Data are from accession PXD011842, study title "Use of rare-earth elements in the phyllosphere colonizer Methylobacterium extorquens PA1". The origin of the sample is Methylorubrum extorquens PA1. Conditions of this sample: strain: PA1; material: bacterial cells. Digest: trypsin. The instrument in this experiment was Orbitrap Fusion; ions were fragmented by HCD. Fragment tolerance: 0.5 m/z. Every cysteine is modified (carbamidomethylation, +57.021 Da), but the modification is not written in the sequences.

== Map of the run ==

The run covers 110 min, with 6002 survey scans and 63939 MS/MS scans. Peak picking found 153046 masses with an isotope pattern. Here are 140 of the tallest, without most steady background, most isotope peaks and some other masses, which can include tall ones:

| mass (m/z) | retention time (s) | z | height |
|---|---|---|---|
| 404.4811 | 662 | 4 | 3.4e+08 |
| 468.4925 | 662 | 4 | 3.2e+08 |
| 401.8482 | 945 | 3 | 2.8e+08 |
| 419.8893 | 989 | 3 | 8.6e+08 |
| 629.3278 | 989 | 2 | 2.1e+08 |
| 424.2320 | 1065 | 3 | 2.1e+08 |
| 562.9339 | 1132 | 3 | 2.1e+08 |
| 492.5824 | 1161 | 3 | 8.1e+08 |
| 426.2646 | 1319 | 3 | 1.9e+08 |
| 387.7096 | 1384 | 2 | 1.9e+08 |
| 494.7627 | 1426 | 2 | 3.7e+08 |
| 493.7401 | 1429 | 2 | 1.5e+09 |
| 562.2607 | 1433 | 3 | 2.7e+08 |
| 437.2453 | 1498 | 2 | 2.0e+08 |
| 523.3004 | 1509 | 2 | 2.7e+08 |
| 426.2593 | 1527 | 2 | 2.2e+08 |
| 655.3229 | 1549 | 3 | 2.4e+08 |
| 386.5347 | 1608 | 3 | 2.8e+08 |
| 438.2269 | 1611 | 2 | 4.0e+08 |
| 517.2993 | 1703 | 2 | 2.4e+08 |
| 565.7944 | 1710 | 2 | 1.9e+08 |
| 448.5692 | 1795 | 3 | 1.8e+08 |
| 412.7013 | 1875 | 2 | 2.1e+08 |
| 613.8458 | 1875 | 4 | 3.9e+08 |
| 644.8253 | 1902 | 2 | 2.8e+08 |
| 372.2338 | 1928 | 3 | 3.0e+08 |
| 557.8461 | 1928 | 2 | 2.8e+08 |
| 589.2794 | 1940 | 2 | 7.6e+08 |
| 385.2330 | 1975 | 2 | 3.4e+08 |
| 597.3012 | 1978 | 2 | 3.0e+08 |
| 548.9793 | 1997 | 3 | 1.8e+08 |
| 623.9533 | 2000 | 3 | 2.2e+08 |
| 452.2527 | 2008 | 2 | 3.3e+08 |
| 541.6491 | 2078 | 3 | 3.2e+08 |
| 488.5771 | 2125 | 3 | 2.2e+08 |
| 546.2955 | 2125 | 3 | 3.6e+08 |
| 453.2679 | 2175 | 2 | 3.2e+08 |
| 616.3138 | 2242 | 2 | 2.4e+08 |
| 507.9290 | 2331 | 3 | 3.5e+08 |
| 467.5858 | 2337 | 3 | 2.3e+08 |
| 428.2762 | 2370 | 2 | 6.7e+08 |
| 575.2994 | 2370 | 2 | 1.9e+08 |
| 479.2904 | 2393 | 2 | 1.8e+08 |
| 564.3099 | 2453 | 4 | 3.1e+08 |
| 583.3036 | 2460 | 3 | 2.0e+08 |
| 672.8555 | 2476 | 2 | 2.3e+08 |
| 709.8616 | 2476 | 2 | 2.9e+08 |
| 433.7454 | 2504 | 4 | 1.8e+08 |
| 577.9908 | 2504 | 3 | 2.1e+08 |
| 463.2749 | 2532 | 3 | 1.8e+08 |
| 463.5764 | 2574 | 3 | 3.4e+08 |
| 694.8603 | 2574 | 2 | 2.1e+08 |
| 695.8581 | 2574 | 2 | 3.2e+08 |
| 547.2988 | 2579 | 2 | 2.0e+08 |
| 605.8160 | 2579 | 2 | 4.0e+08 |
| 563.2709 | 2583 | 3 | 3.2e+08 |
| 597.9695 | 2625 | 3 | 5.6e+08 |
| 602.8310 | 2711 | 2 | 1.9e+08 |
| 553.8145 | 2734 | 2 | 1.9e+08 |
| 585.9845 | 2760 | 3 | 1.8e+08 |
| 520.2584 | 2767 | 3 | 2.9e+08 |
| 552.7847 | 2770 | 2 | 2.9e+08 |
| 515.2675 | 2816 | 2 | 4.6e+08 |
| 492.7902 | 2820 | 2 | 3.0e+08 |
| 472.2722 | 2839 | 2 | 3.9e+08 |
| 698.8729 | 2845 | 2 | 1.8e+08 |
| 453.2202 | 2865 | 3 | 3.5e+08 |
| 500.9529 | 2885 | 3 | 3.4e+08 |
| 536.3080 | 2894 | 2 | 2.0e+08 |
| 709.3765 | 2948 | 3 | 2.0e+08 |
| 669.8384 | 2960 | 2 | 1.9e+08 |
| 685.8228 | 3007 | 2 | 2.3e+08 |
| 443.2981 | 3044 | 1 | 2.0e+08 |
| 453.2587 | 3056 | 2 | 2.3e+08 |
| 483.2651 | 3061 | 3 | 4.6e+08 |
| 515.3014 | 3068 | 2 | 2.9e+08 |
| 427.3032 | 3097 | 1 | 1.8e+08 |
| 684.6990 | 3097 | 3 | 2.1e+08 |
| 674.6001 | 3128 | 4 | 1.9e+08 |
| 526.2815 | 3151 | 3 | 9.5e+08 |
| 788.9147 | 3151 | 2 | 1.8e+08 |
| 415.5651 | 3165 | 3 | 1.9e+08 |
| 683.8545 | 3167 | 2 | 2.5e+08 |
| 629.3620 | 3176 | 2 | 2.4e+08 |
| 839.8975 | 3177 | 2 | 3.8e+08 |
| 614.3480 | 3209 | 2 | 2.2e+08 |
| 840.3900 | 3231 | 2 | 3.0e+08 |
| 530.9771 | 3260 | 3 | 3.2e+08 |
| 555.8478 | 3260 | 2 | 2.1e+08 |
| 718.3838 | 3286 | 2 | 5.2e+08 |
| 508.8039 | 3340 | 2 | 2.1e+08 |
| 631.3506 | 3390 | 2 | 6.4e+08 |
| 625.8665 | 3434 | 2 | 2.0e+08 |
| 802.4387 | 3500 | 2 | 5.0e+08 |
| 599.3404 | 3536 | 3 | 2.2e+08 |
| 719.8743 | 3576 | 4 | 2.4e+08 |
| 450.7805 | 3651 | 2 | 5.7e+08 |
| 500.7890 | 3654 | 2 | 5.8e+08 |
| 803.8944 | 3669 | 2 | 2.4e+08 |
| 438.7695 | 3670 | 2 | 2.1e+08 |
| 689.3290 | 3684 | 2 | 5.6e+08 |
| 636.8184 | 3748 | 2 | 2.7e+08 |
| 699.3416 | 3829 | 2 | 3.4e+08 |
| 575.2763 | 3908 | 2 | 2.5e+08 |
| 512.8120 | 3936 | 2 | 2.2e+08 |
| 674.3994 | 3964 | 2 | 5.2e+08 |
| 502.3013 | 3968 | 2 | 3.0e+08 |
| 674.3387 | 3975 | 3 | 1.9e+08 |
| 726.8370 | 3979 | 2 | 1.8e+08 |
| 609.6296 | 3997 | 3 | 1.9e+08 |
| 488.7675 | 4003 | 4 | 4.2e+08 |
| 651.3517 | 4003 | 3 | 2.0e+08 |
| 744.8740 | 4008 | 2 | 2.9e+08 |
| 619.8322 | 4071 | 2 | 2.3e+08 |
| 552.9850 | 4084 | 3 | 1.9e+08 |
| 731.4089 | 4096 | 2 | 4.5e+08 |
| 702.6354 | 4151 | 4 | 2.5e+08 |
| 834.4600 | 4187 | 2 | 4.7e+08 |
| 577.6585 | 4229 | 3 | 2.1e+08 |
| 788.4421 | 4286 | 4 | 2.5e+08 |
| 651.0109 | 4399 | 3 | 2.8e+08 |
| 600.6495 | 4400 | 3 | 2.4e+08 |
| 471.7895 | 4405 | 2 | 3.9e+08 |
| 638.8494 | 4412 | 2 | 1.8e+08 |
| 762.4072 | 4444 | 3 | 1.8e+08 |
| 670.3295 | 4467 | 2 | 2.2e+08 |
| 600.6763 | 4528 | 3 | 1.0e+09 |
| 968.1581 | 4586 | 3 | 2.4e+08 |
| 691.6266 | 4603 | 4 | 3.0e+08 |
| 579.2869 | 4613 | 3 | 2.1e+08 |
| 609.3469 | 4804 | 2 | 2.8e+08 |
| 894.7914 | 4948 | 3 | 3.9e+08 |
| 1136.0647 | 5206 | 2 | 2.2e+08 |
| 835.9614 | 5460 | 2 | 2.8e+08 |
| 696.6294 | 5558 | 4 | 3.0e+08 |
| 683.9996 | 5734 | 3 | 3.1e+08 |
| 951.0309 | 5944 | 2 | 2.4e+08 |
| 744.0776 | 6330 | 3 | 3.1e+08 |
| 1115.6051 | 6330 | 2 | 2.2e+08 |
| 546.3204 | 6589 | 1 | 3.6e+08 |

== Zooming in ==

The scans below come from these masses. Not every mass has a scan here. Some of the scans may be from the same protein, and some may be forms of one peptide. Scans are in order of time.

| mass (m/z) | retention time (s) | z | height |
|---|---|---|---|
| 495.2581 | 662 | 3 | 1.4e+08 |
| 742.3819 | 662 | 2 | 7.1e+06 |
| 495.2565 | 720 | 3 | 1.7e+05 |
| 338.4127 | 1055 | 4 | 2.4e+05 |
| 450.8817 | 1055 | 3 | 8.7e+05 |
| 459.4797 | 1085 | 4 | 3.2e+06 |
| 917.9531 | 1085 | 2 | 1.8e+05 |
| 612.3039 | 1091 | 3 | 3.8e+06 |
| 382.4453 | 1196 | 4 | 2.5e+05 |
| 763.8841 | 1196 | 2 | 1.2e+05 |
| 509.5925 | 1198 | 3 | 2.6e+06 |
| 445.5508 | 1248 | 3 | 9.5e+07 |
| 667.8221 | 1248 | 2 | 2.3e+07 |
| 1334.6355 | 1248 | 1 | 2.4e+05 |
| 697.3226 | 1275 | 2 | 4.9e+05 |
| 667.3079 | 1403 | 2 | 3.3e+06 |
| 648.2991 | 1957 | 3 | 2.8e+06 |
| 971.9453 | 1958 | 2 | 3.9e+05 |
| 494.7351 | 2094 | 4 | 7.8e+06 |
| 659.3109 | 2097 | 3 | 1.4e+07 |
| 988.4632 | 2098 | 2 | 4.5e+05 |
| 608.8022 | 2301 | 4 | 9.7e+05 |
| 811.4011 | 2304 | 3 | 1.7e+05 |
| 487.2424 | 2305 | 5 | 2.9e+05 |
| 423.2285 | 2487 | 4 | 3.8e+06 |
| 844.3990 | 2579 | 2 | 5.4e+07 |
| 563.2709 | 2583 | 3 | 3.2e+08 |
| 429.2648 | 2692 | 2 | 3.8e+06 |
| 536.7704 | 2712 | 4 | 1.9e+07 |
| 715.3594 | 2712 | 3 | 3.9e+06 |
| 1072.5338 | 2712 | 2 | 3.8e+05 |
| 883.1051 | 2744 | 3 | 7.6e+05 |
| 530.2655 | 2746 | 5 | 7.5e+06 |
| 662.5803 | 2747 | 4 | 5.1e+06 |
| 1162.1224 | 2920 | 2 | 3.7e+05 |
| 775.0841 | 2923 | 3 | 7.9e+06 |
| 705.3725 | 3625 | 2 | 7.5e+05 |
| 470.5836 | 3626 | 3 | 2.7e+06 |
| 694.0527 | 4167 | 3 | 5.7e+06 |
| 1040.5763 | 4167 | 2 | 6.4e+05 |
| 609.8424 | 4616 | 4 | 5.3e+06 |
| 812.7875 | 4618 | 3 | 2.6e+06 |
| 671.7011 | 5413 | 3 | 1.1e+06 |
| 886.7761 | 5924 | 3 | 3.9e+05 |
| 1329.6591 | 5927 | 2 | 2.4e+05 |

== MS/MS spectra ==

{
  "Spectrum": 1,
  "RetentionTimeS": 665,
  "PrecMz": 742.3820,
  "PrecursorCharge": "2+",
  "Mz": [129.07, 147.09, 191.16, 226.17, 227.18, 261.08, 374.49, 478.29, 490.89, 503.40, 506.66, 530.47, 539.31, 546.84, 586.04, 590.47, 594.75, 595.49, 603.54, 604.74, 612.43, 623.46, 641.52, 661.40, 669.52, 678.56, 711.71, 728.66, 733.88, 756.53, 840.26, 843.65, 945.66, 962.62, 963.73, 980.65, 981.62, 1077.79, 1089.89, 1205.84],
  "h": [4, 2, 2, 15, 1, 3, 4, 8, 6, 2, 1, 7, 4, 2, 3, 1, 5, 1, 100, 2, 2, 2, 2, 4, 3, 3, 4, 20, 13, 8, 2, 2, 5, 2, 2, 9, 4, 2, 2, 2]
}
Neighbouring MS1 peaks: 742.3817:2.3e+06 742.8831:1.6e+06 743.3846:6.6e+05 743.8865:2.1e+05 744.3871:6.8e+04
Rank 1: YDPKHDPKELNK (99%)
Marked peaks: 603.54: y10++; 728.66: y6; 980.65: y8; 756.53: b6; 490.89: y8++; 981.62: b8; 711.71: y6-NH3; 374.49: y3; 669.52: b11++; 503.40: y4; 962.62: y8-H2O; 623.46: b5-H2O

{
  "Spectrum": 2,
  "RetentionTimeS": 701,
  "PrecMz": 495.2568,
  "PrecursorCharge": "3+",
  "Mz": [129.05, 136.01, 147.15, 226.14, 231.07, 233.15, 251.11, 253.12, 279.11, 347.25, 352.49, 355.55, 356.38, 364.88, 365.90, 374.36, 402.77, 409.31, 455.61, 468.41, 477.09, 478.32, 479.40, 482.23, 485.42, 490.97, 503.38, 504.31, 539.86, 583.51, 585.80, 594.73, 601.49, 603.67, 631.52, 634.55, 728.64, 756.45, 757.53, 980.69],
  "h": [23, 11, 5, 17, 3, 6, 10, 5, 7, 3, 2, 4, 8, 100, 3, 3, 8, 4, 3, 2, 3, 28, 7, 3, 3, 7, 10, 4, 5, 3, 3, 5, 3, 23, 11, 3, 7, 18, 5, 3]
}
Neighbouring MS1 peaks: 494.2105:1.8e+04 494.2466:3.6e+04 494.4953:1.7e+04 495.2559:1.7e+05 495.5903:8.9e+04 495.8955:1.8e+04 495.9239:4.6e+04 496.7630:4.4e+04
The same neutral mass as scan 1, in a different charge state. Shared peaks include that scan's b6, y3, y4, y6, y8 and y8++.
Rank 1: YDPKHDPKELNK (99%)
Marked peaks: 364.88: y6++; 603.67: y10++ or b10-H2O++; 129.05: y1-H2O; 756.45: b6; 136.01: imm. Y; 631.52: y5; 503.38: y4; 251.11: a2; 279.11: b2; 728.64: y6; 490.97: y8++; 757.53: b6 isotope; 147.15: y1; 374.36: y3; 485.42: y4-H2O; 980.69: y8

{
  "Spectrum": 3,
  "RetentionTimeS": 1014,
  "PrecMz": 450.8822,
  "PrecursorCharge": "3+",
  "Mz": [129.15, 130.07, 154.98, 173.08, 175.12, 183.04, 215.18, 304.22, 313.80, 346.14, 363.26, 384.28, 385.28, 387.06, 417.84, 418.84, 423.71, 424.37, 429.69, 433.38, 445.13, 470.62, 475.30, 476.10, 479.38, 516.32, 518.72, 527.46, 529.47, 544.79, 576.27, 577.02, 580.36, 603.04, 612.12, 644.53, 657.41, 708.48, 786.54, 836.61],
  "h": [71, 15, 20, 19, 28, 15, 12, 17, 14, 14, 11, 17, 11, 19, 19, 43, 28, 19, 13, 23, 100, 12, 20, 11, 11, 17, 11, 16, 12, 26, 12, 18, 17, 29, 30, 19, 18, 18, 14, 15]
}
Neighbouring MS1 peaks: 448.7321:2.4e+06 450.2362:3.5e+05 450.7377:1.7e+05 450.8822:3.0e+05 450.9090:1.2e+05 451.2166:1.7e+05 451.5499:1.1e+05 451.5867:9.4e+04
Rank 1: QADSIKQM(+15.99)EER (99%)
Marked peaks: 445.13: precursor-H2O+++; 418.84: y6++; 612.12: y10++; 175.12: y1; 433.38: y3; 475.30: y7++; 708.48: y5; 304.22: y2; 580.36: y4; 384.28: b4-H2O; 836.61: y6; 576.27: y9++; 518.72: y8++

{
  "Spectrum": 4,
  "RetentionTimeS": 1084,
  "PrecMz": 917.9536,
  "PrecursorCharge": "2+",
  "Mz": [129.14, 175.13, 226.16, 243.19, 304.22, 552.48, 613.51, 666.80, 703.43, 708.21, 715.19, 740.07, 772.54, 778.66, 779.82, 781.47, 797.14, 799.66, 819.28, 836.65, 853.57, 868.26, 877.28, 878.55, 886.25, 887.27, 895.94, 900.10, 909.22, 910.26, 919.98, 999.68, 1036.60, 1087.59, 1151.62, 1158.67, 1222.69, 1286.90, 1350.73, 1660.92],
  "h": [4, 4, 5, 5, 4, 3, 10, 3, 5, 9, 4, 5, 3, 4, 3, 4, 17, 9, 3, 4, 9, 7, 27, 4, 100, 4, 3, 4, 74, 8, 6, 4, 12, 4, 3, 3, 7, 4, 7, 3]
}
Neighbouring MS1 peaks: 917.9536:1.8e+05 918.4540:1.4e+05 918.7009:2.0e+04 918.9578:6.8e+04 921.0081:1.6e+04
Compared with scan 3, the neutral mass is about 484.27 Da heavier. Shared peaks include scan 3's y1, y2, y5 and y6.
Rank 1: ELNKQADSIKQM(+15.99)EER (99%)
Marked peaks: 886.25: b8; 909.22: precursor-H2O++; 797.14: y13++; 1036.60: y8; 613.51: b5; 708.21: y5; 853.57: y14++; 799.66: b7; 1222.69: y10; 1350.73: y11; 226.16: b2-NH3; 740.07: y12++; 243.19: b2; 887.27: b8 isotope; 836.65: y6; 781.47: b7-H2O; 175.13: y1; 999.68: b9; 304.22: y2; 1660.92: b14; 1151.62: y9

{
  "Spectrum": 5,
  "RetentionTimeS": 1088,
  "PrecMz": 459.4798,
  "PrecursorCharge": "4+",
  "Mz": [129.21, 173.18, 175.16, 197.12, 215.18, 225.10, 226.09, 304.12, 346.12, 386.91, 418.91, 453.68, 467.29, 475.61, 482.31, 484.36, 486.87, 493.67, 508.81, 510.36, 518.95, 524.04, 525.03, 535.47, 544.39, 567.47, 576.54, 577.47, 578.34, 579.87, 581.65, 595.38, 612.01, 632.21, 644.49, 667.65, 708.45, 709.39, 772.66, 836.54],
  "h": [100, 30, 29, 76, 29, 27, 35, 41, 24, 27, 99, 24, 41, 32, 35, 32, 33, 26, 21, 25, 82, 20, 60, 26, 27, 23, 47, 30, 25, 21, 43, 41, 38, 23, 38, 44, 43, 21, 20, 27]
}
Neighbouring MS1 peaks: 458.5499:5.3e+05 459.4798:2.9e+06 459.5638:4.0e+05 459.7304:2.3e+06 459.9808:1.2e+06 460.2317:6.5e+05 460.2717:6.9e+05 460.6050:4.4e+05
Same neutral mass as scan 4, in a different charge state and at about the same time. Recurring here: that scan's y1, y2, y5 and y6.
Rank 1: ELNKQADSIKQM(+15.99)EER (99%)
Marked peaks: 418.91: y6++; 518.95: y8++; 576.54: y9++; 708.45: y5; 304.12: y2; 595.38: b5-H2O; 612.01: y10++; 475.61: y7++; 175.16: y1; 215.18: a2; 225.10: b2-H2O; 836.54: y6; 493.67: y12+++; 567.47: y9-H2O++; 709.39: y5 isotope

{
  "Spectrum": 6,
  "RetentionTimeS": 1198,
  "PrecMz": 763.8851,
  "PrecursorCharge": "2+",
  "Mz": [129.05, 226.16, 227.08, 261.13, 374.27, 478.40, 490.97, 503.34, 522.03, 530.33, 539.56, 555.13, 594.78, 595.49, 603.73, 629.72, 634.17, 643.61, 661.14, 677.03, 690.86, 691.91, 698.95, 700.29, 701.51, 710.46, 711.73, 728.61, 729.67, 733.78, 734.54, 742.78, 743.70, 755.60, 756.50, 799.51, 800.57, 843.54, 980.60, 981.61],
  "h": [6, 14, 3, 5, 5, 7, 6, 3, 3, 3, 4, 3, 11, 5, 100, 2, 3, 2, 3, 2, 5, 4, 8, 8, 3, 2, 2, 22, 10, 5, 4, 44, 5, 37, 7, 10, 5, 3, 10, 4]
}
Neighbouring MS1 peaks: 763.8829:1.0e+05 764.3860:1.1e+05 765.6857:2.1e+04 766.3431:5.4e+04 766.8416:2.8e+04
Compared with scan 1, this peptide measures about 43.01 Da heavier. The peaks in common include that scan's y3, y4, y6, y8, y8++ and y10++. Shifted by that mass: that scan's b6 to 799.51.
Rank 1: (+43.01)-YDPKHDPKELNK (85%)
Marked peaks: 603.73: y10++; 728.61: y6; 729.67: y6 isotope; 799.51: b6; 980.60: y8; 490.97: y8++; 261.13: y2; 374.27: y3; 800.57: b6 isotope; 981.61: y8 isotope; 503.34: y4; 661.14: y11++; 843.54: y7; 530.33: b4-NH3; 710.46: y6-H2O

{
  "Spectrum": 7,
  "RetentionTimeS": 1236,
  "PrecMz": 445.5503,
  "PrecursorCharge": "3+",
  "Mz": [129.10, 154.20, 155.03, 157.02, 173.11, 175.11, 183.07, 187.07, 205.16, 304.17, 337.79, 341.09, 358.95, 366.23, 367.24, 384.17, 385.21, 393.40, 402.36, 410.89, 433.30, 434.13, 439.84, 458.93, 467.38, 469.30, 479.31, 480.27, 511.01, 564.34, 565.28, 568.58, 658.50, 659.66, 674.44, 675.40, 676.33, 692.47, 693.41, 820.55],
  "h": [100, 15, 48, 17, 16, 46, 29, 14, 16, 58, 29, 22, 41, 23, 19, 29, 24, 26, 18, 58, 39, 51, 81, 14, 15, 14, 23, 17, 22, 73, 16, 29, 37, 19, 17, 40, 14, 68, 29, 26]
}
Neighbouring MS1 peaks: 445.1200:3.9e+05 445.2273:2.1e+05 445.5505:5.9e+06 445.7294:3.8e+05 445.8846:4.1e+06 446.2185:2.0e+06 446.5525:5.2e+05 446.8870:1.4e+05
Relative to scan 3, this peptide measures about 16.00 Da lighter. Shared peaks include that scan's y1, y2 and y3. Shifted by that mass, divided by the ion's charge: that scan's y4 to 564.34, y5 to 692.47, y6 to 820.55, y6++ to 410.89, y7++ to 467.38.
Rank 1: QADSIKQMEER (99%)
Marked peaks: 439.84: precursor-H2O+++; 564.34: y4; 692.47: y5; 304.17: y2; 410.89: y6++; 175.11: y1; 433.30: y3; 384.17: b4-H2O; 568.58: y9++; 337.79: y5-H2O++; 693.41: y5 isotope; 183.07: b2-NH3; 820.55: y6; 341.09: y8+++; 511.01: y8++; 565.28: y4 isotope; 467.38: y7++

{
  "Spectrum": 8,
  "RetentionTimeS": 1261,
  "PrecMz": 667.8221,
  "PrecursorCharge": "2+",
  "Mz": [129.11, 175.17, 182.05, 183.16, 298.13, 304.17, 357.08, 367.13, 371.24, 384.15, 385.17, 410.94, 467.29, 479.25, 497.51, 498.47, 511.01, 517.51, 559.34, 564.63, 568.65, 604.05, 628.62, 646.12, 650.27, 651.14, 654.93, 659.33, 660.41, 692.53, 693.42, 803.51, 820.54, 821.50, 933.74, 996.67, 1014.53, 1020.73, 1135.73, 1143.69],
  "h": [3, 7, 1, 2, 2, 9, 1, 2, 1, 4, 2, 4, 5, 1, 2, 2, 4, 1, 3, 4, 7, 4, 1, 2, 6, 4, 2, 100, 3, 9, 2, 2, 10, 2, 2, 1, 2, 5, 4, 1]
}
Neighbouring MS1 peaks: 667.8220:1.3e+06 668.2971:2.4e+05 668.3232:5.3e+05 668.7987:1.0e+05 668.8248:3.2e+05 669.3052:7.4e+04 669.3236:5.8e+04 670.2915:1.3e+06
Same neutral mass as scan 7, at another charge and at about the same time. Shared peaks include that scan's y1, y2, y4, y5, y6, y6++, y8++ and y9++.
Rank 1: QADSIKQMEER (99%)
Marked peaks: 820.54: y6; 304.17: y2; 692.53: y5; 568.65: y9++; 175.17: y1; 1020.73: y8; 511.01: y8++; 604.05: y10++; 1135.73: y9; 564.63: y4; 410.94: y6++; 384.15: b4-H2O; 933.74: y7; 693.42: y5 isotope; 821.50: y6 isotope; 497.51: b5-H2O

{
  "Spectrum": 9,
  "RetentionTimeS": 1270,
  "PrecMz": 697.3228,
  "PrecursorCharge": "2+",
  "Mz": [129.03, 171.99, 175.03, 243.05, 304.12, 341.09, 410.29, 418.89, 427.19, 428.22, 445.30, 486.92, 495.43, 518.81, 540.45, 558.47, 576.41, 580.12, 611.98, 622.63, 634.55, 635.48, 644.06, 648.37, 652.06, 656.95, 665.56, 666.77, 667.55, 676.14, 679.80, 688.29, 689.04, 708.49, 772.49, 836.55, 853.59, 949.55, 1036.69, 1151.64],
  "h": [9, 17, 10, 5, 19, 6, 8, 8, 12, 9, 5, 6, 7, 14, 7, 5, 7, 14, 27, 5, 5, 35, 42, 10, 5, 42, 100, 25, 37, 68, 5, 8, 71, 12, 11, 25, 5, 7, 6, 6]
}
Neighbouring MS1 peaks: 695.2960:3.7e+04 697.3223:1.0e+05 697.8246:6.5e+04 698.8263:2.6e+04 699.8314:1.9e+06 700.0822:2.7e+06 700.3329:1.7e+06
Relative to scan 3, the neutral mass is about 43.01 Da heavier. The peaks in common include that scan's y2, y4, y5, y6, y6++, y8++, y9++ and y10++.
Rank 1: (+43.01)-QADSIKQM(+15.99)EER (85%)
Marked peaks: 611.98: y10++; 836.55: y6; 304.12: y2; 171.99: b1; 518.81: y8++; 580.12: y4; 427.19: b4-H2O; 708.49: y5; 175.03: y1; 688.29: precursor-H2O++; 418.89: y6++; 949.55: y7; 576.41: y9++; 1151.64: y9; 341.09: b3-NH3; 1036.69: y8; 445.30: b4; 243.05: b2

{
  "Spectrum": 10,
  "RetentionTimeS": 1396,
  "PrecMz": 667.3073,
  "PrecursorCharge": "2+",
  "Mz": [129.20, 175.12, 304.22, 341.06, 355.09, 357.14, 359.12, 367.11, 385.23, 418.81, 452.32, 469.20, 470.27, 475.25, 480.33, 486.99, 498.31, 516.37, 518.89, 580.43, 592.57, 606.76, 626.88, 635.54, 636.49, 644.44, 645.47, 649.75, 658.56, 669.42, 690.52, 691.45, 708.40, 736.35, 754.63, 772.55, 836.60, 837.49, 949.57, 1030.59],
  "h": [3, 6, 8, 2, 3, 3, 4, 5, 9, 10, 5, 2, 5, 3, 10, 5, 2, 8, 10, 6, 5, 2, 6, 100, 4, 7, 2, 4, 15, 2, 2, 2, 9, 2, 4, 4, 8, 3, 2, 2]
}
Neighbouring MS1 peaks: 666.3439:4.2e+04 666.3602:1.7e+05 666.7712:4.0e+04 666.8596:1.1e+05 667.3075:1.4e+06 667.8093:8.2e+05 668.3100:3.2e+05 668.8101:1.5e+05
Against scan 3, the neutral mass is about 17.02 Da lighter. Recurring here: scan 3's y1, y2, y4, y5, y6, y6++, y7++ and y8++.
Rank 1: (-17.03)-QADSIKQM(+15.99)EER (99%)
Marked peaks: 658.56: precursor-H2O++; 418.81: y6++; 518.89: y8++; 480.33: b5-H2O; 385.23: b4; 708.40: y5; 836.60: y6; 304.22: y2; 175.12: y1; 580.43: y4; 367.11: b4-H2O; 470.27: a5; 754.63: b7; 475.25: y7++; 357.14: a4; 837.49: y6 isotope; 949.57: y7; 1030.59: b9; 498.31: b5

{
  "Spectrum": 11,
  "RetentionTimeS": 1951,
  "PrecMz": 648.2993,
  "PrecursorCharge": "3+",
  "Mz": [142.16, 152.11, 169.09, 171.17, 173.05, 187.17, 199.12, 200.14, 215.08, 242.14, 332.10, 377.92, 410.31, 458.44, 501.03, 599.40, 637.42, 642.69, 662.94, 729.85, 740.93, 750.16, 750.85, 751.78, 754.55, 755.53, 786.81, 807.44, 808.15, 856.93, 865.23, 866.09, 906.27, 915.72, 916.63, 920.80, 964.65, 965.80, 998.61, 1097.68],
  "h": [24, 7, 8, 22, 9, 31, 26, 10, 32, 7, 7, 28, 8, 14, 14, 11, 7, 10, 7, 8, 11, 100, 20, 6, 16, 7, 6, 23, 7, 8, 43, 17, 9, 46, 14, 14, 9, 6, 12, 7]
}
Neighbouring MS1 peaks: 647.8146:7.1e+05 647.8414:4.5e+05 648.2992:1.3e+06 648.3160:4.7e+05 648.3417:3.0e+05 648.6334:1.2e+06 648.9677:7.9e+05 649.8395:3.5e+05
Rank 1: LTDDPEEIDCRHDSIK (90%)
Marked peaks: 750.16: y12++; 915.72: y15++ or y7; 865.23: y14++; 215.08: b2; 187.17: a2; 807.44: y13++; 458.44: y7++; 599.40: y5; 642.69: precursor-H2O+++; 242.14: y2-H2O

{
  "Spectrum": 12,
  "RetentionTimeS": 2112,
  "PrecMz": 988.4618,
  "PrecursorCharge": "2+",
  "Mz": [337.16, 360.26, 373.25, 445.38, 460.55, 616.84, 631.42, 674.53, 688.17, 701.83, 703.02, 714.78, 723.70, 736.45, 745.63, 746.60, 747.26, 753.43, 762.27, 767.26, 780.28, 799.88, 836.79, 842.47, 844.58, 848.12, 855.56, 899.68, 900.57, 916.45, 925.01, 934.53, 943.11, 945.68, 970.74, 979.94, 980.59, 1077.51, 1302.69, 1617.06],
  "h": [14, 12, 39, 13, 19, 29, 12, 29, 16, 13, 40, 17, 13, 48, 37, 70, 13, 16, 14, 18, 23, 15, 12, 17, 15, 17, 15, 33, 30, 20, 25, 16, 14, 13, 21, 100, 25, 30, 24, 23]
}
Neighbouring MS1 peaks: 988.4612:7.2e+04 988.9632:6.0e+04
Rank 1: CKAAGNCWEPKPGFPEK (90%)
Marked peaks: 979.94: precursor-H2O++; 373.25: y3; 899.68: y8; 1077.51: b9; 674.53: y6; 1302.69: b11; 1617.06: y14; 460.55: a5; 688.17: y11++; 844.58: y15++; 762.27: b7; 360.26: b3

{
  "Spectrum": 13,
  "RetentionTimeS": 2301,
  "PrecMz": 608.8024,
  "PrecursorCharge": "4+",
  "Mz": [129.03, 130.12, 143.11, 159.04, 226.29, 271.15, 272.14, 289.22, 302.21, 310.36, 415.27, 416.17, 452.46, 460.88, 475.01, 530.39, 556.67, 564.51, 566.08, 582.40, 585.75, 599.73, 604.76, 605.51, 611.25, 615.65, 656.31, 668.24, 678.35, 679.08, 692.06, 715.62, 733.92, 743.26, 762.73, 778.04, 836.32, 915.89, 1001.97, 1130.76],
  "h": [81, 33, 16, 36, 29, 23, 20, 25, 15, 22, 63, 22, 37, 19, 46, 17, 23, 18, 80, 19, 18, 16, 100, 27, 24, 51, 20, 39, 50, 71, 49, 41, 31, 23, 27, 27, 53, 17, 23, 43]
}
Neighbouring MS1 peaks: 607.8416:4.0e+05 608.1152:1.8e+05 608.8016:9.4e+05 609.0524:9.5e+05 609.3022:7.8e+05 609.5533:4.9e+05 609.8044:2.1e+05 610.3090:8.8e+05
Rank 1: CKAAGNCWEPKPGFPEKIAGSK (99%)
Marked peaks: 604.76: precursor-H2O++++; 566.08: y11++; 415.27: y8++; 836.32: y15++; 678.35: y13++; 475.01: b8++; 1130.76: y11; 715.62: y20+++; 668.24: y18+++; 159.04: imm. W; 289.22: b2; 271.15: b2-H2O; 743.26: y14++; 1001.97: y18++; 915.89: b16++ or y16++

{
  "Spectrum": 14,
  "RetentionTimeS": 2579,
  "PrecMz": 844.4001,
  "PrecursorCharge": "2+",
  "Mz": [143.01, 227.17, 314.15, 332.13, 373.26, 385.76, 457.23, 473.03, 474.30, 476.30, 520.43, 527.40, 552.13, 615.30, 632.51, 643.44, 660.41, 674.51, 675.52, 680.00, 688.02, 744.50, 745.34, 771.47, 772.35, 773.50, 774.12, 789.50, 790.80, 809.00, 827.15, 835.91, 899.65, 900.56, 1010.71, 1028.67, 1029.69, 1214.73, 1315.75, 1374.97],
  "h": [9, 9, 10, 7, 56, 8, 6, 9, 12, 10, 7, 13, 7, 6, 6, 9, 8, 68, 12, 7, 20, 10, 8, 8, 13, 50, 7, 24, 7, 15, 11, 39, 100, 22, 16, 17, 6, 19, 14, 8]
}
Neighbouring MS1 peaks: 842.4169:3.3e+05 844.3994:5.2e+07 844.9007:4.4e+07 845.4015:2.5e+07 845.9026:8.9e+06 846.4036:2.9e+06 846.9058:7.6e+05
Compared with scan 12, this peptide measures about 288.12 Da lighter. Shared peaks include scan 12's y3, y6, y8 and y11++. Moved by the same mass: scan 12's b7 to 474.30 (b5 here), b9 to 789.50 (b7 here).
Rank 1: AAGNCWEPKPGFPEK (99%)
Marked peaks: 899.65: y8; 674.51: y6; 373.26: y3; 773.50: y13++; 789.50: b7; 900.56: y8 isotope; 688.02: y11++; 1214.73: y10; 1028.67: y9; 1010.71: y9-H2O; 809.00: y14++; 1315.75: b12; 772.35: b7-NH3; 474.30: b5; 675.52: y6 isotope; 314.15: b4; 643.44: b6-NH3; 143.01: b2; 660.41: b6; 1374.97: y11; 520.43: y4; 457.23: b5-NH3; 1029.69: y9 isotope; 632.51: a6

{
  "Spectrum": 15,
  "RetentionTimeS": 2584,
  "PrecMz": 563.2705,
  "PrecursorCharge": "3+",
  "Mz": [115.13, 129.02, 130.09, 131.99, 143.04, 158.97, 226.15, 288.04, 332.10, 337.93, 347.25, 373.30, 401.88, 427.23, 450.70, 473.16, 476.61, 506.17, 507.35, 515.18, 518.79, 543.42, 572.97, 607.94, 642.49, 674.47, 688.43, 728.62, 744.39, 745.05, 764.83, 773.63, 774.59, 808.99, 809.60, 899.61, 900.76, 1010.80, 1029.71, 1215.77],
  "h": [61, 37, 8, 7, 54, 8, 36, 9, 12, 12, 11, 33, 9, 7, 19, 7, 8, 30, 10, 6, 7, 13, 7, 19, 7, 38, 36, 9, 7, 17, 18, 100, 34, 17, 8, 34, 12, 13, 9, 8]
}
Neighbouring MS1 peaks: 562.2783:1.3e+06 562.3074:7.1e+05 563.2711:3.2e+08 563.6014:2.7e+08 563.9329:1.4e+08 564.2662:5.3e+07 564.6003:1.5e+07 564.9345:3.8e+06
The same neutral mass as scan 14, in a different charge state and at about the same time. Shared peaks include scan 14's b2, y3, y6, y8, y13++ and y14++.
Rank 1: AAGNCWEPKPGFPEK (99%)
Marked peaks: 773.63: y13++; 115.13: a2; 143.04: b2; 674.47: y6; 129.02: y1-H2O; 899.61: y8; 373.30: y3; 506.17: y9-H2O++ or y9-NH3++; 607.94: y10++; 450.70: y8++; 764.83: y13-H2O++ or y13-NH3++; 808.99: y14++; 745.05: y12++; 900.76: y8 isotope; 337.93: y6++ or y9-H2O+++; 401.88: y7++; 158.97: imm. W; 642.49: b6-H2O; 515.18: y9++

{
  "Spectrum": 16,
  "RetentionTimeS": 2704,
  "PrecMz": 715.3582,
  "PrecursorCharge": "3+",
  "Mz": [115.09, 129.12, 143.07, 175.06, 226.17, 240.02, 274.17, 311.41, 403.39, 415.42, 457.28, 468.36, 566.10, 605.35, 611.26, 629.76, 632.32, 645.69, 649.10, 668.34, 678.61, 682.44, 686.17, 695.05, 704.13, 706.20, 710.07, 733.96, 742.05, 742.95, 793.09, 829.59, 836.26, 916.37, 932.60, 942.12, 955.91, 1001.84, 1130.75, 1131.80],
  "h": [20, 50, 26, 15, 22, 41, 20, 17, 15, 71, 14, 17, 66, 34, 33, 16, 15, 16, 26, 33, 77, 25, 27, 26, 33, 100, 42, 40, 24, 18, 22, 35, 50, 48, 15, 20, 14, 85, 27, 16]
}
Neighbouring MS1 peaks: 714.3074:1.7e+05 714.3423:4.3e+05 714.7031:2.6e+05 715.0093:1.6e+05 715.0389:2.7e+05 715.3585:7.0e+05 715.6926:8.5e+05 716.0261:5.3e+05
Against scan 13, the neutral mass is about 288.13 Da lighter. The peaks in common include scan 13's y8++, y11, y11++, y13++, y15++, y18++ and y18+++.
Rank 1: AAGNCWEPKPGFPEKIAGSK (90%)
Marked peaks: 1001.84: y18++; 678.61: y13++; 415.42: y8++; 566.10: y11++; 129.12: y1-H2O; 836.26: y15++; 916.37: y16++; 829.59: y8; 668.34: y18+++; 611.26: y16+++; 1130.75: y11; 143.07: b2; 274.17: y3-NH3; 115.09: a2; 1131.80: y11 isotope; 629.76: y12++; 457.28: b5-NH3 or y5-H2O; 955.91: b18++

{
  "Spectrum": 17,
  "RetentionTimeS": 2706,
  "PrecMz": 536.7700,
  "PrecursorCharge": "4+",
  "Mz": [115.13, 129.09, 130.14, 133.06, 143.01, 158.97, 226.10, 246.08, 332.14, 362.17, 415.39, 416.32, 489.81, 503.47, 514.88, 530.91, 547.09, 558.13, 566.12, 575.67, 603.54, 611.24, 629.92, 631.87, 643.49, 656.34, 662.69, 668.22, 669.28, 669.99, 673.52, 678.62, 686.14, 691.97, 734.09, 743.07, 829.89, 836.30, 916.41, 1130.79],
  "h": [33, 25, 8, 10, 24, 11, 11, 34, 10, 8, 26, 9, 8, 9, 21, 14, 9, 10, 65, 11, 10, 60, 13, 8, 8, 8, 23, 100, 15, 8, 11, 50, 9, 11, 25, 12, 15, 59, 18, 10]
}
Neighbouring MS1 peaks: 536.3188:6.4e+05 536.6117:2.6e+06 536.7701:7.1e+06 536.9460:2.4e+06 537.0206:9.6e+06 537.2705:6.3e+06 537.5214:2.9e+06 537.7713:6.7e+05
Same neutral mass as scan 16, at another charge and at about the same time. Shared peaks include that scan's y11, y11++, y12++, y13++, y15++, y16++, y16+++ and y18+++.
Rank 1: AAGNCWEPKPGFPEKIAGSK (99%)
Marked peaks: 668.22: y18+++; 566.12: y11++; 611.24: y16+++; 836.30: y15++; 678.62: y13++; 115.13: a2; 415.39: y8++; 129.09: y1-H2O; 734.09: y14-H2O++; 143.01: b2; 916.41: y16++; 629.92: y12++; 743.07: y14++; 575.67: b11-H2O++; 691.97: y19+++; 158.97: imm. W; 603.54: y6; 1130.79: y11; 489.81: y14-H2O+++; 362.17: y4

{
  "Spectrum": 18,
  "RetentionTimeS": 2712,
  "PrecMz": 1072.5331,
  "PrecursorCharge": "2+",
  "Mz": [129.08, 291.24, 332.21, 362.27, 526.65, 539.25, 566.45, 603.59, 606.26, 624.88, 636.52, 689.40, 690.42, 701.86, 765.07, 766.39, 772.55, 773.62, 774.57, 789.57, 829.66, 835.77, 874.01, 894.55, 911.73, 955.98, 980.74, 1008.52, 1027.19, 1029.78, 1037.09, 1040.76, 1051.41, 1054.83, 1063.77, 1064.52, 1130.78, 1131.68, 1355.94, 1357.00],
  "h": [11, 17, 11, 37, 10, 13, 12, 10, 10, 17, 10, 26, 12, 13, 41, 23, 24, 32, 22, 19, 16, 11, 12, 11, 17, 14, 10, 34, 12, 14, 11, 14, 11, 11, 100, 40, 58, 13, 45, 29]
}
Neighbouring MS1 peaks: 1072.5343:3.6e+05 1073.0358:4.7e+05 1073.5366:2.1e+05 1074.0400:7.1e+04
The same neutral mass as scan 17, in a different charge state and at about the same time. Shared peaks include that scan's y4, y6 and y11.
Rank 1: AAGNCWEPKPGFPEKIAGSK (90%)
Marked peaks: 1063.77: precursor-H2O++; 1130.78: y11; 1355.94: y13; 362.27: y4; 1357.00: y13 isotope; 772.55: b7-NH3; 789.57: b7; 291.24: y3; 829.66: y8; 1131.68: y11 isotope; 1037.09: y19++; 603.59: y6

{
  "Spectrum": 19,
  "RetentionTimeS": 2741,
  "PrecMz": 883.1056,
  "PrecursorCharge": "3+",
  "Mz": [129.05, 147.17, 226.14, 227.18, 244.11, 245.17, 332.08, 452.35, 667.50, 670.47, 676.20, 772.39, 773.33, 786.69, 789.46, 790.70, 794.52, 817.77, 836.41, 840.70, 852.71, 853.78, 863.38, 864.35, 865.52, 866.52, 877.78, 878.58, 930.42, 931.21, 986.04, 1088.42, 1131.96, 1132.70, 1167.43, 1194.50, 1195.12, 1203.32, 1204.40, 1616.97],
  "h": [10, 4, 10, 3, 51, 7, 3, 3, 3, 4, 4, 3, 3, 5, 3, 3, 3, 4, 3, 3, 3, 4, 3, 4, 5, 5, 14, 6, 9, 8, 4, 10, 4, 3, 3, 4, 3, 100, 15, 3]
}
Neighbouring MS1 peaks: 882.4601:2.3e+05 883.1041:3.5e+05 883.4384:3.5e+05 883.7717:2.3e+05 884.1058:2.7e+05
Relative to scan 18, this peptide measures about 503.24 Da heavier. Recurring here: scan 18's b7. Moved by the same mass: scan 18's y3 to 794.52 (y7 here), y4 to 865.52 (y8 here).
Rank 1: AAGNCWEPKPGFPEKIAGSKYDPK (90%)
Marked peaks: 244.11: y2; 1088.42: y10-H2O; 226.14: y2-H2O; 129.05: y1-H2O; 930.42: y17++; 865.52: y8; 817.77: y15++; 147.17: y1; 794.52: y7; 789.46: b7; 772.39: b7-NH3

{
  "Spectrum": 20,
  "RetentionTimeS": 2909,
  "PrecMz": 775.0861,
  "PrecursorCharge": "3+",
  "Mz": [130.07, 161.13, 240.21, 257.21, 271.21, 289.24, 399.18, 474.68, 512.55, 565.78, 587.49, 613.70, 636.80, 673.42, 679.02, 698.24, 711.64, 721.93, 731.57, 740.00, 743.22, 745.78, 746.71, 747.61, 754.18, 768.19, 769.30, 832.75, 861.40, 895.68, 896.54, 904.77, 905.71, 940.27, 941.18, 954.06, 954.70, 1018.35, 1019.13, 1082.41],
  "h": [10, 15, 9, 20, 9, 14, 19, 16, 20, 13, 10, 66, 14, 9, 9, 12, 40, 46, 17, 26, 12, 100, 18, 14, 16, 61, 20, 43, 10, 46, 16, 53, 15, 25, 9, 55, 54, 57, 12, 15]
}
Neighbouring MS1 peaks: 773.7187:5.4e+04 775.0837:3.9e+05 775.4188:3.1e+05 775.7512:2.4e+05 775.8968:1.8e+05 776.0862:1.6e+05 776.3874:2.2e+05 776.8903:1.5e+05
Rank 1: RIEIASRPSSQPVIEGSVQQAA (99%)
Marked peaks: 745.78: b21+++; 613.70: b11++; 768.19: b14++; 1018.35: b19++; 954.06: b18++; 904.77: b17++; 721.93: b20+++; 832.75: b15++; 711.64: b13++; 512.55: b14+++ or b4; 399.18: b3 or y4-H2O; 474.68: b13+++; 161.13: y2; 1082.41: b20++; 289.24: y3; 861.40: b16++; 271.21: y3-H2O

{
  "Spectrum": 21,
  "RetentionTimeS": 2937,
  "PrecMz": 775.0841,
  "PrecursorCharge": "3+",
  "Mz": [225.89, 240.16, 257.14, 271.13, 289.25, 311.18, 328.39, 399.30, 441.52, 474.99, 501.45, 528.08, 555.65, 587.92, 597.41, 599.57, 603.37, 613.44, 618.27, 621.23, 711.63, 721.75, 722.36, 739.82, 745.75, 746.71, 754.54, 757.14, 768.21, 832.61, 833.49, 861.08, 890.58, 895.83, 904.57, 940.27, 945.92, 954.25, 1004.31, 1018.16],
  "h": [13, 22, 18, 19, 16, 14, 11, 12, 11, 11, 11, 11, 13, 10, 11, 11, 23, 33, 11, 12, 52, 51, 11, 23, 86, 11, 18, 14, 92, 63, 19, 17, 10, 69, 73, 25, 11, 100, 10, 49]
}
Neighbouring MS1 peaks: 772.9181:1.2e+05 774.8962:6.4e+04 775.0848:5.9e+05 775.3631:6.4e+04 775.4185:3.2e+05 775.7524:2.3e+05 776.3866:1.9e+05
Same precursor as scan 20 and at about the same time. The peaks in common include scan 20's b15++, b16++, b17++, b18++, b19++, b20+++, b21+++ and y3.
Rank 1: RIEIASRPSSQPVIEGSVQQAA (90%)
Marked peaks: 954.25: b18++; 768.21: b14++; 745.75: b21+++; 904.57: b17++; 832.61: b15++; 711.63: b13++; 721.75: b20+++; 1018.16: b19++; 613.44: b11++; 603.37: y6; 271.13: y3-H2O; 861.08: b16++; 289.25: y3; 555.65: b15+++; 399.30: b3; 474.99: b13+++

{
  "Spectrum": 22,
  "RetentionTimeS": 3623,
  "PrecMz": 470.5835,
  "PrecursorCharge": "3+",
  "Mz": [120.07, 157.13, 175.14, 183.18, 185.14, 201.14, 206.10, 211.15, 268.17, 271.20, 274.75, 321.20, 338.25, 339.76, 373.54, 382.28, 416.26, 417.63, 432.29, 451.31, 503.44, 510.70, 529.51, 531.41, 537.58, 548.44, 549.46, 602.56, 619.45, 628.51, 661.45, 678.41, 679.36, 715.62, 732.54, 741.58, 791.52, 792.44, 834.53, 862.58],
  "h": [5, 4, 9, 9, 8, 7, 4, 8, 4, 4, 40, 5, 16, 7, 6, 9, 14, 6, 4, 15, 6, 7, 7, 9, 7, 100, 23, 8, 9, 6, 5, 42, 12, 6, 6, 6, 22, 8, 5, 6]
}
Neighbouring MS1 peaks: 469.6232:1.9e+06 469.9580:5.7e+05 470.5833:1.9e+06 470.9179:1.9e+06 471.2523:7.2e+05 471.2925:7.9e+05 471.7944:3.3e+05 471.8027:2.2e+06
Rank 1: MRQFDLAPLYR (99%)
Marked peaks: 548.44: y4; 678.41: b5; 274.75: y4++; 549.46: y4 isotope; 791.52: b6; 338.25: y2; 451.31: y3; 416.26: b3; 679.36: b5 isotope; 175.14: y1; 531.41: y4-NH3; 619.45: y5; 792.44: b6 isotope; 339.76: b5++; 732.54: y6; 862.58: b7; 120.07: imm. F; 321.20: y2-NH3; 157.13: y1-H2O; 271.20: b2-NH3

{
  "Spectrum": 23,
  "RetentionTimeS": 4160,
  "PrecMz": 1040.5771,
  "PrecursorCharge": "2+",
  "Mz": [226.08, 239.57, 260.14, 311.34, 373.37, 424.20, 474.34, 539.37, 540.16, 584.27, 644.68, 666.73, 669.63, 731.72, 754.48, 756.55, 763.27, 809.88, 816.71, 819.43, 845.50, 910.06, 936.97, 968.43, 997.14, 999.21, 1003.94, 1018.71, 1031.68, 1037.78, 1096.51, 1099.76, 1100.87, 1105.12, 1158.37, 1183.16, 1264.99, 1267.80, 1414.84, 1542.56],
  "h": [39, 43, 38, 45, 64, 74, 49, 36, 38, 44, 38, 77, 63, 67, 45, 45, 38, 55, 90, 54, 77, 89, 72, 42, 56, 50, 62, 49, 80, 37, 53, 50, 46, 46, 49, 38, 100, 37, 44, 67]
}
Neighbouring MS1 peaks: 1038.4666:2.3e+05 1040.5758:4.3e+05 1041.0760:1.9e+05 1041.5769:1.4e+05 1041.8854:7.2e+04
Rank 1: APVRDAAGNILADGDAVTLIK (90%)
Marked peaks: 816.71: y8; 1031.68: precursor-H2O++; 424.20: b4; 373.37: y3; 474.34: y4; 260.14: y2; 644.68: y6; 539.37: b5

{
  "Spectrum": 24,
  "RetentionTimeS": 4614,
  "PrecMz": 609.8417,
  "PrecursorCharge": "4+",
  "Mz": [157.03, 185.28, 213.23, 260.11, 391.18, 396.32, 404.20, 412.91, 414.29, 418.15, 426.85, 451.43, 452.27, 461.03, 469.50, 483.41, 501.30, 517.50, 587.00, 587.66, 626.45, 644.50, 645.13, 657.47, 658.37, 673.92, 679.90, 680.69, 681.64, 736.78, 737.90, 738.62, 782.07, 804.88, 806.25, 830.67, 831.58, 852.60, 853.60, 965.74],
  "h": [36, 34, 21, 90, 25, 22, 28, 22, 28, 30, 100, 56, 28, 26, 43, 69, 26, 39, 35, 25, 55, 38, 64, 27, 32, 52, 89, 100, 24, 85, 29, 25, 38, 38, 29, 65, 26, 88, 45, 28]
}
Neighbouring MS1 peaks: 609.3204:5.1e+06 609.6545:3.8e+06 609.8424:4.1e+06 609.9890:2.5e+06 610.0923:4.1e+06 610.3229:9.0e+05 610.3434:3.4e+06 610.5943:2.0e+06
Rank 1: APVRDAAGNILADGDAVTLIKDLK (90%)
Marked peaks: 426.85: b9++; 260.11: y2; 679.90: y13++; 852.60: b9; 736.78: y14++; 483.41: b10++; 830.67: y7; 853.60: b9 isotope; 644.50: y12++; 587.00: y11++; 965.74: b10; 831.58: y7 isotope; 501.30: y9++; 738.62: b8; 396.32: a4

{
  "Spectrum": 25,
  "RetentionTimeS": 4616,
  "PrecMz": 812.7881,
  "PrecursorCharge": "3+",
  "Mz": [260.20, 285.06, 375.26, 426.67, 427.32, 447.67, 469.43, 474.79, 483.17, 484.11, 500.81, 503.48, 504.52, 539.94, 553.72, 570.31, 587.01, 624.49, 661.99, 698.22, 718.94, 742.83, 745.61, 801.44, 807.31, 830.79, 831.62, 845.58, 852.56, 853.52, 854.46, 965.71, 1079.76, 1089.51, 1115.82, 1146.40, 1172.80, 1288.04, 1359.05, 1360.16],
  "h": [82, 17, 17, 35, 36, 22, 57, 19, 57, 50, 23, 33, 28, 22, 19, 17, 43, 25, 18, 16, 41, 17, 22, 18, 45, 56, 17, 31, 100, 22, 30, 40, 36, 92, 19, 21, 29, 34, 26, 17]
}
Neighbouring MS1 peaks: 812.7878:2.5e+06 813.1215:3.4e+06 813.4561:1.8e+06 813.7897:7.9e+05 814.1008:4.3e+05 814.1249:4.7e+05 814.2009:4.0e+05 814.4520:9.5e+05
Same neutral mass as scan 24, at another charge and at about the same time. Recurring here: scan 24's b9, b10, y2, y7 and y11++.
Rank 1: APVRDAAGNILADGDAVTLIKDLK (99%)
Marked peaks: 852.56: b9; 1089.51: b22++; 260.20: y2; 830.79: y7; 587.01: y11++; 718.94: b15++; 965.71: b10; 1288.04: y12; 503.48: y4; 845.58: b18-H2O++; 854.46: b18++; 1172.80: y11; 1359.05: y13; 745.61: b16-H2O++; 539.94: b11++; 853.52: b9 isotope; 1115.82: y10; 375.26: y3; 831.62: y7 isotope; 1360.16: y13 isotope

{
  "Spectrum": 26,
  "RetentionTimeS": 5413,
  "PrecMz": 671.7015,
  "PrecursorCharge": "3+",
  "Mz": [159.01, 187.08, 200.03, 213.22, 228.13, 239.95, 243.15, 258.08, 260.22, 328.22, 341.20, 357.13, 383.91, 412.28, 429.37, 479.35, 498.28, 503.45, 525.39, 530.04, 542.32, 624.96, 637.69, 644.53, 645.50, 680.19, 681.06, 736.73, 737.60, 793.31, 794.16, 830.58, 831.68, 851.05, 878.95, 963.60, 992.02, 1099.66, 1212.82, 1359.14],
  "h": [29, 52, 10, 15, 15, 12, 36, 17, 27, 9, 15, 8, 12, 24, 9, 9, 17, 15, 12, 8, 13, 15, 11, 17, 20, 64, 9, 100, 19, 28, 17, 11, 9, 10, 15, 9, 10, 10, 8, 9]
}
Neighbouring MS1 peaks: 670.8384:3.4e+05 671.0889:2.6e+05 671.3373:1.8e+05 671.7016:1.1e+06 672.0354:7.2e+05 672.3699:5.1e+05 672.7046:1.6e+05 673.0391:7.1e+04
Compared with scan 24, the neutral mass is about 423.26 Da lighter. Recurring here: scan 24's y2, y7, y12++, y13++ and y14++. Shifted by that mass: that scan's b10 to 542.32 (b6 here).
Rank 1: DAAGNILADGDAVTLIKDLK (90%)
Marked peaks: 736.73: y14++; 680.19: y13++; 187.08: b2; 243.15: y2-NH3; 159.01: a2; 793.31: y15++; 260.22: y2; 498.28: b11-H2O++; 258.08: b3; 644.53: y12++; 503.45: y4; 878.95: y17++; 542.32: b6; 830.58: y7; 328.22: b7++

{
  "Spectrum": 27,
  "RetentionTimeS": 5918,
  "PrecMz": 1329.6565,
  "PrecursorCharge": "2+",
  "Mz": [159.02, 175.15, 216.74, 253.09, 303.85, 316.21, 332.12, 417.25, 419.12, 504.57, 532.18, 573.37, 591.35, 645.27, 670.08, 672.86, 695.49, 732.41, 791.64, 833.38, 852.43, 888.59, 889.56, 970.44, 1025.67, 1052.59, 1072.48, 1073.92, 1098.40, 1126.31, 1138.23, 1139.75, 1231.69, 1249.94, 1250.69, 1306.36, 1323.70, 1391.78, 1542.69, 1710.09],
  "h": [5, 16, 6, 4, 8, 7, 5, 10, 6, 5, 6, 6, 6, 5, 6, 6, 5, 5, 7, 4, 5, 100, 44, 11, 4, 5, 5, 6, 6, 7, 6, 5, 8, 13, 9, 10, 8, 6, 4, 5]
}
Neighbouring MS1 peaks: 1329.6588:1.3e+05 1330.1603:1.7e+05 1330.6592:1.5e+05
Rank 1: LFSALDGFVSTEAAPTYPPYNIER (90%)
Marked peaks: 888.59: y7; 889.56: y7 isotope; 175.15: y1; 1249.94: y10 or b12-H2O; 417.25: y3; 1250.69: b12-NH3; 1231.69: y10-H2O; 791.64: y6; 419.12: b4; 532.18: b5; 833.38: b8-H2O

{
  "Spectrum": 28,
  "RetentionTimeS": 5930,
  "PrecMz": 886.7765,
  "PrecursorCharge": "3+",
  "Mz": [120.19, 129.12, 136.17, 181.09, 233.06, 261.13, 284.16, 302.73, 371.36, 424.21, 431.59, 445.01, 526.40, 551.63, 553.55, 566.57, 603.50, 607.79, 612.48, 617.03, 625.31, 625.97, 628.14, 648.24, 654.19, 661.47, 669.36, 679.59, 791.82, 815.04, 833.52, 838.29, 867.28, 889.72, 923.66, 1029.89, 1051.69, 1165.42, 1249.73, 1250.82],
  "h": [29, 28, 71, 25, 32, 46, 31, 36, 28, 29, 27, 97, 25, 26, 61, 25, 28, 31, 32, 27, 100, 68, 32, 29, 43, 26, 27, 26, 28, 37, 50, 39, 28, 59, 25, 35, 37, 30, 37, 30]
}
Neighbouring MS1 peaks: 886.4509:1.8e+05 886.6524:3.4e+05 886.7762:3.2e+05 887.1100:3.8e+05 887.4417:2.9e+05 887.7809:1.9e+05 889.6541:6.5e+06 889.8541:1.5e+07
Rank 1: LFSALDGFVSTEAAPTYPPYNIER (60%)
Marked peaks: 625.31: b12-H2O++ or y10++; 445.01: y7++; 136.17: imm. Y; 833.52: b8-H2O; 261.13: b2; 1051.69: y8; 1249.73: y10; 233.06: a2; 1250.82: y10 isotope; 120.19: imm. F; 526.40: y8++

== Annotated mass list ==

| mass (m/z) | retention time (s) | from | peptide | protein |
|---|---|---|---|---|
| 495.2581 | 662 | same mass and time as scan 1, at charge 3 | YDPKHDPKELNK | mxaI |
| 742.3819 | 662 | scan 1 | YDPKHDPKELNK | mxaI |
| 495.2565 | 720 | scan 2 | YDPKHDPKELNK | mxaI |
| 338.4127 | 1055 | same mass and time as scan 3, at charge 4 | QADSIKQM(+15.99)EER | mxaI |
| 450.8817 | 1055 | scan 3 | QADSIKQM(+15.99)EER | mxaI |
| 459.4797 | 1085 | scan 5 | ELNKQADSIKQM(+15.99)EER | mxaI |
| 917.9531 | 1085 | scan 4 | ELNKQADSIKQM(+15.99)EER | mxaI |
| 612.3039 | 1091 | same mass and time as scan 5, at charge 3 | ELNKQADSIKQM(+15.99)EER | mxaI |
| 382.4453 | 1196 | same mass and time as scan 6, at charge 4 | (+43.01)-YDPKHDPKELNK | mxaI |
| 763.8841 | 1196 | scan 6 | (+43.01)-YDPKHDPKELNK | mxaI |
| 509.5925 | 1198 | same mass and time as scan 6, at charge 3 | (+43.01)-YDPKHDPKELNK | mxaI |
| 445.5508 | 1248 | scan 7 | QADSIKQMEER | mxaI |
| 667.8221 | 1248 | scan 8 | QADSIKQMEER | mxaI |
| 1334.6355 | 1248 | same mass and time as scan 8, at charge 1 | QADSIKQMEER | mxaI |
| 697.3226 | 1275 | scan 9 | (+43.01)-QADSIKQM(+15.99)EER | mxaI |
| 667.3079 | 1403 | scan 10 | (-17.03)-QADSIKQM(+15.99)EER | mxaI |
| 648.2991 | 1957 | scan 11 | LTDDPEEIDCRHDSIK | yjdM |
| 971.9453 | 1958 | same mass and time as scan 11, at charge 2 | LTDDPEEIDCRHDSIK | yjdM |
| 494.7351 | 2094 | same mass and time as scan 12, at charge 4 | CKAAGNCWEPKPGFPEK | mxaI |
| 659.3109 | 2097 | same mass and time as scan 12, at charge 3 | CKAAGNCWEPKPGFPEK | mxaI |
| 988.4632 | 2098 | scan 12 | CKAAGNCWEPKPGFPEK | mxaI |
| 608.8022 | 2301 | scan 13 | CKAAGNCWEPKPGFPEKIAGSK | mxaI |
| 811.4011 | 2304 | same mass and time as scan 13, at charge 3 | CKAAGNCWEPKPGFPEKIAGSK | mxaI |
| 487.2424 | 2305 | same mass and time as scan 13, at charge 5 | CKAAGNCWEPKPGFPEKIAGSK | mxaI |
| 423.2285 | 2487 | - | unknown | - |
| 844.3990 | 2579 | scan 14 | AAGNCWEPKPGFPEK | mxaI |
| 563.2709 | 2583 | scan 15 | AAGNCWEPKPGFPEK | mxaI |
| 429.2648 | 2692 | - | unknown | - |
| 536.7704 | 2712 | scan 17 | AAGNCWEPKPGFPEKIAGSK | mxaI |
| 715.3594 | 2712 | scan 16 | AAGNCWEPKPGFPEKIAGSK | mxaI |
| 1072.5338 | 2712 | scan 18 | AAGNCWEPKPGFPEKIAGSK | mxaI |
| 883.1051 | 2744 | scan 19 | AAGNCWEPKPGFPEKIAGSKYDPK | mxaI |
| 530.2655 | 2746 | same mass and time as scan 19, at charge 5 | AAGNCWEPKPGFPEKIAGSKYDPK | mxaI |
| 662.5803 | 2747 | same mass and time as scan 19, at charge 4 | AAGNCWEPKPGFPEKIAGSKYDPK | mxaI |
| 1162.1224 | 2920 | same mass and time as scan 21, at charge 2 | RIEIASRPSSQPVIEGSVQQAA | Heat shock protein Hsp20 (B7KTG1) |
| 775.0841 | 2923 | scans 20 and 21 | RIEIASRPSSQPVIEGSVQQAA | Heat shock protein Hsp20 (B7KTG1) |
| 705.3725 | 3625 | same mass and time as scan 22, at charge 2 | MRQFDLAPLYR | Heat shock protein Hsp20 (B7KTG1) |
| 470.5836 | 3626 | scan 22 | MRQFDLAPLYR | Heat shock protein Hsp20 (B7KTG1) |
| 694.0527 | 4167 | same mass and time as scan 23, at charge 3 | APVRDAAGNILADGDAVTLIK | yjdM |
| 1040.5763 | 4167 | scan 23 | APVRDAAGNILADGDAVTLIK | yjdM |
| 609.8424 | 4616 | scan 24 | APVRDAAGNILADGDAVTLIKDLK | yjdM |
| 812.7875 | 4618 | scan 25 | APVRDAAGNILADGDAVTLIKDLK | yjdM |
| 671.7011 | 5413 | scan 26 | DAAGNILADGDAVTLIKDLK | yjdM |
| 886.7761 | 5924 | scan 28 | LFSALDGFVSTEAAPTYPPYNIER (uncertain) | Heat shock protein Hsp20 (B7KTG1), if the peptide is right |
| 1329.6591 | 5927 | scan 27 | LFSALDGFVSTEAAPTYPPYNIER | Heat shock protein Hsp20 (B7KTG1) |

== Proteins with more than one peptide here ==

- Scans 1, 2, 3, 4, 5, 6, 7, 8, 9, 10, 12, 13, 14, 15, 16, 17, 18 and 19: 8 peptides of Methanol dehydrogenase [cytochrome c] subunit 2 (mxaI, A0A2N9AL61, Methylorubrum extorquens). These scans cover residues 28-72 of its 96 residues.
- Scans 11, 23, 24, 25 and 26: 4 peptides of Alkylphosphonate uptake protein (yjdM, A0A2N9AT52, Methylorubrum extorquens). These scans cover residues 31-54 and 73-88 of its 100 residues.
- Scans 20, 21, 22 and 27: 3 peptides of Heat shock protein Hsp20 (Mchl_5016, B7KTG1, Methylorubrum extorquens). These scans cover residues 1-11, 19-42 and 135-156 of its 156 residues. Scan 28 may belong here too.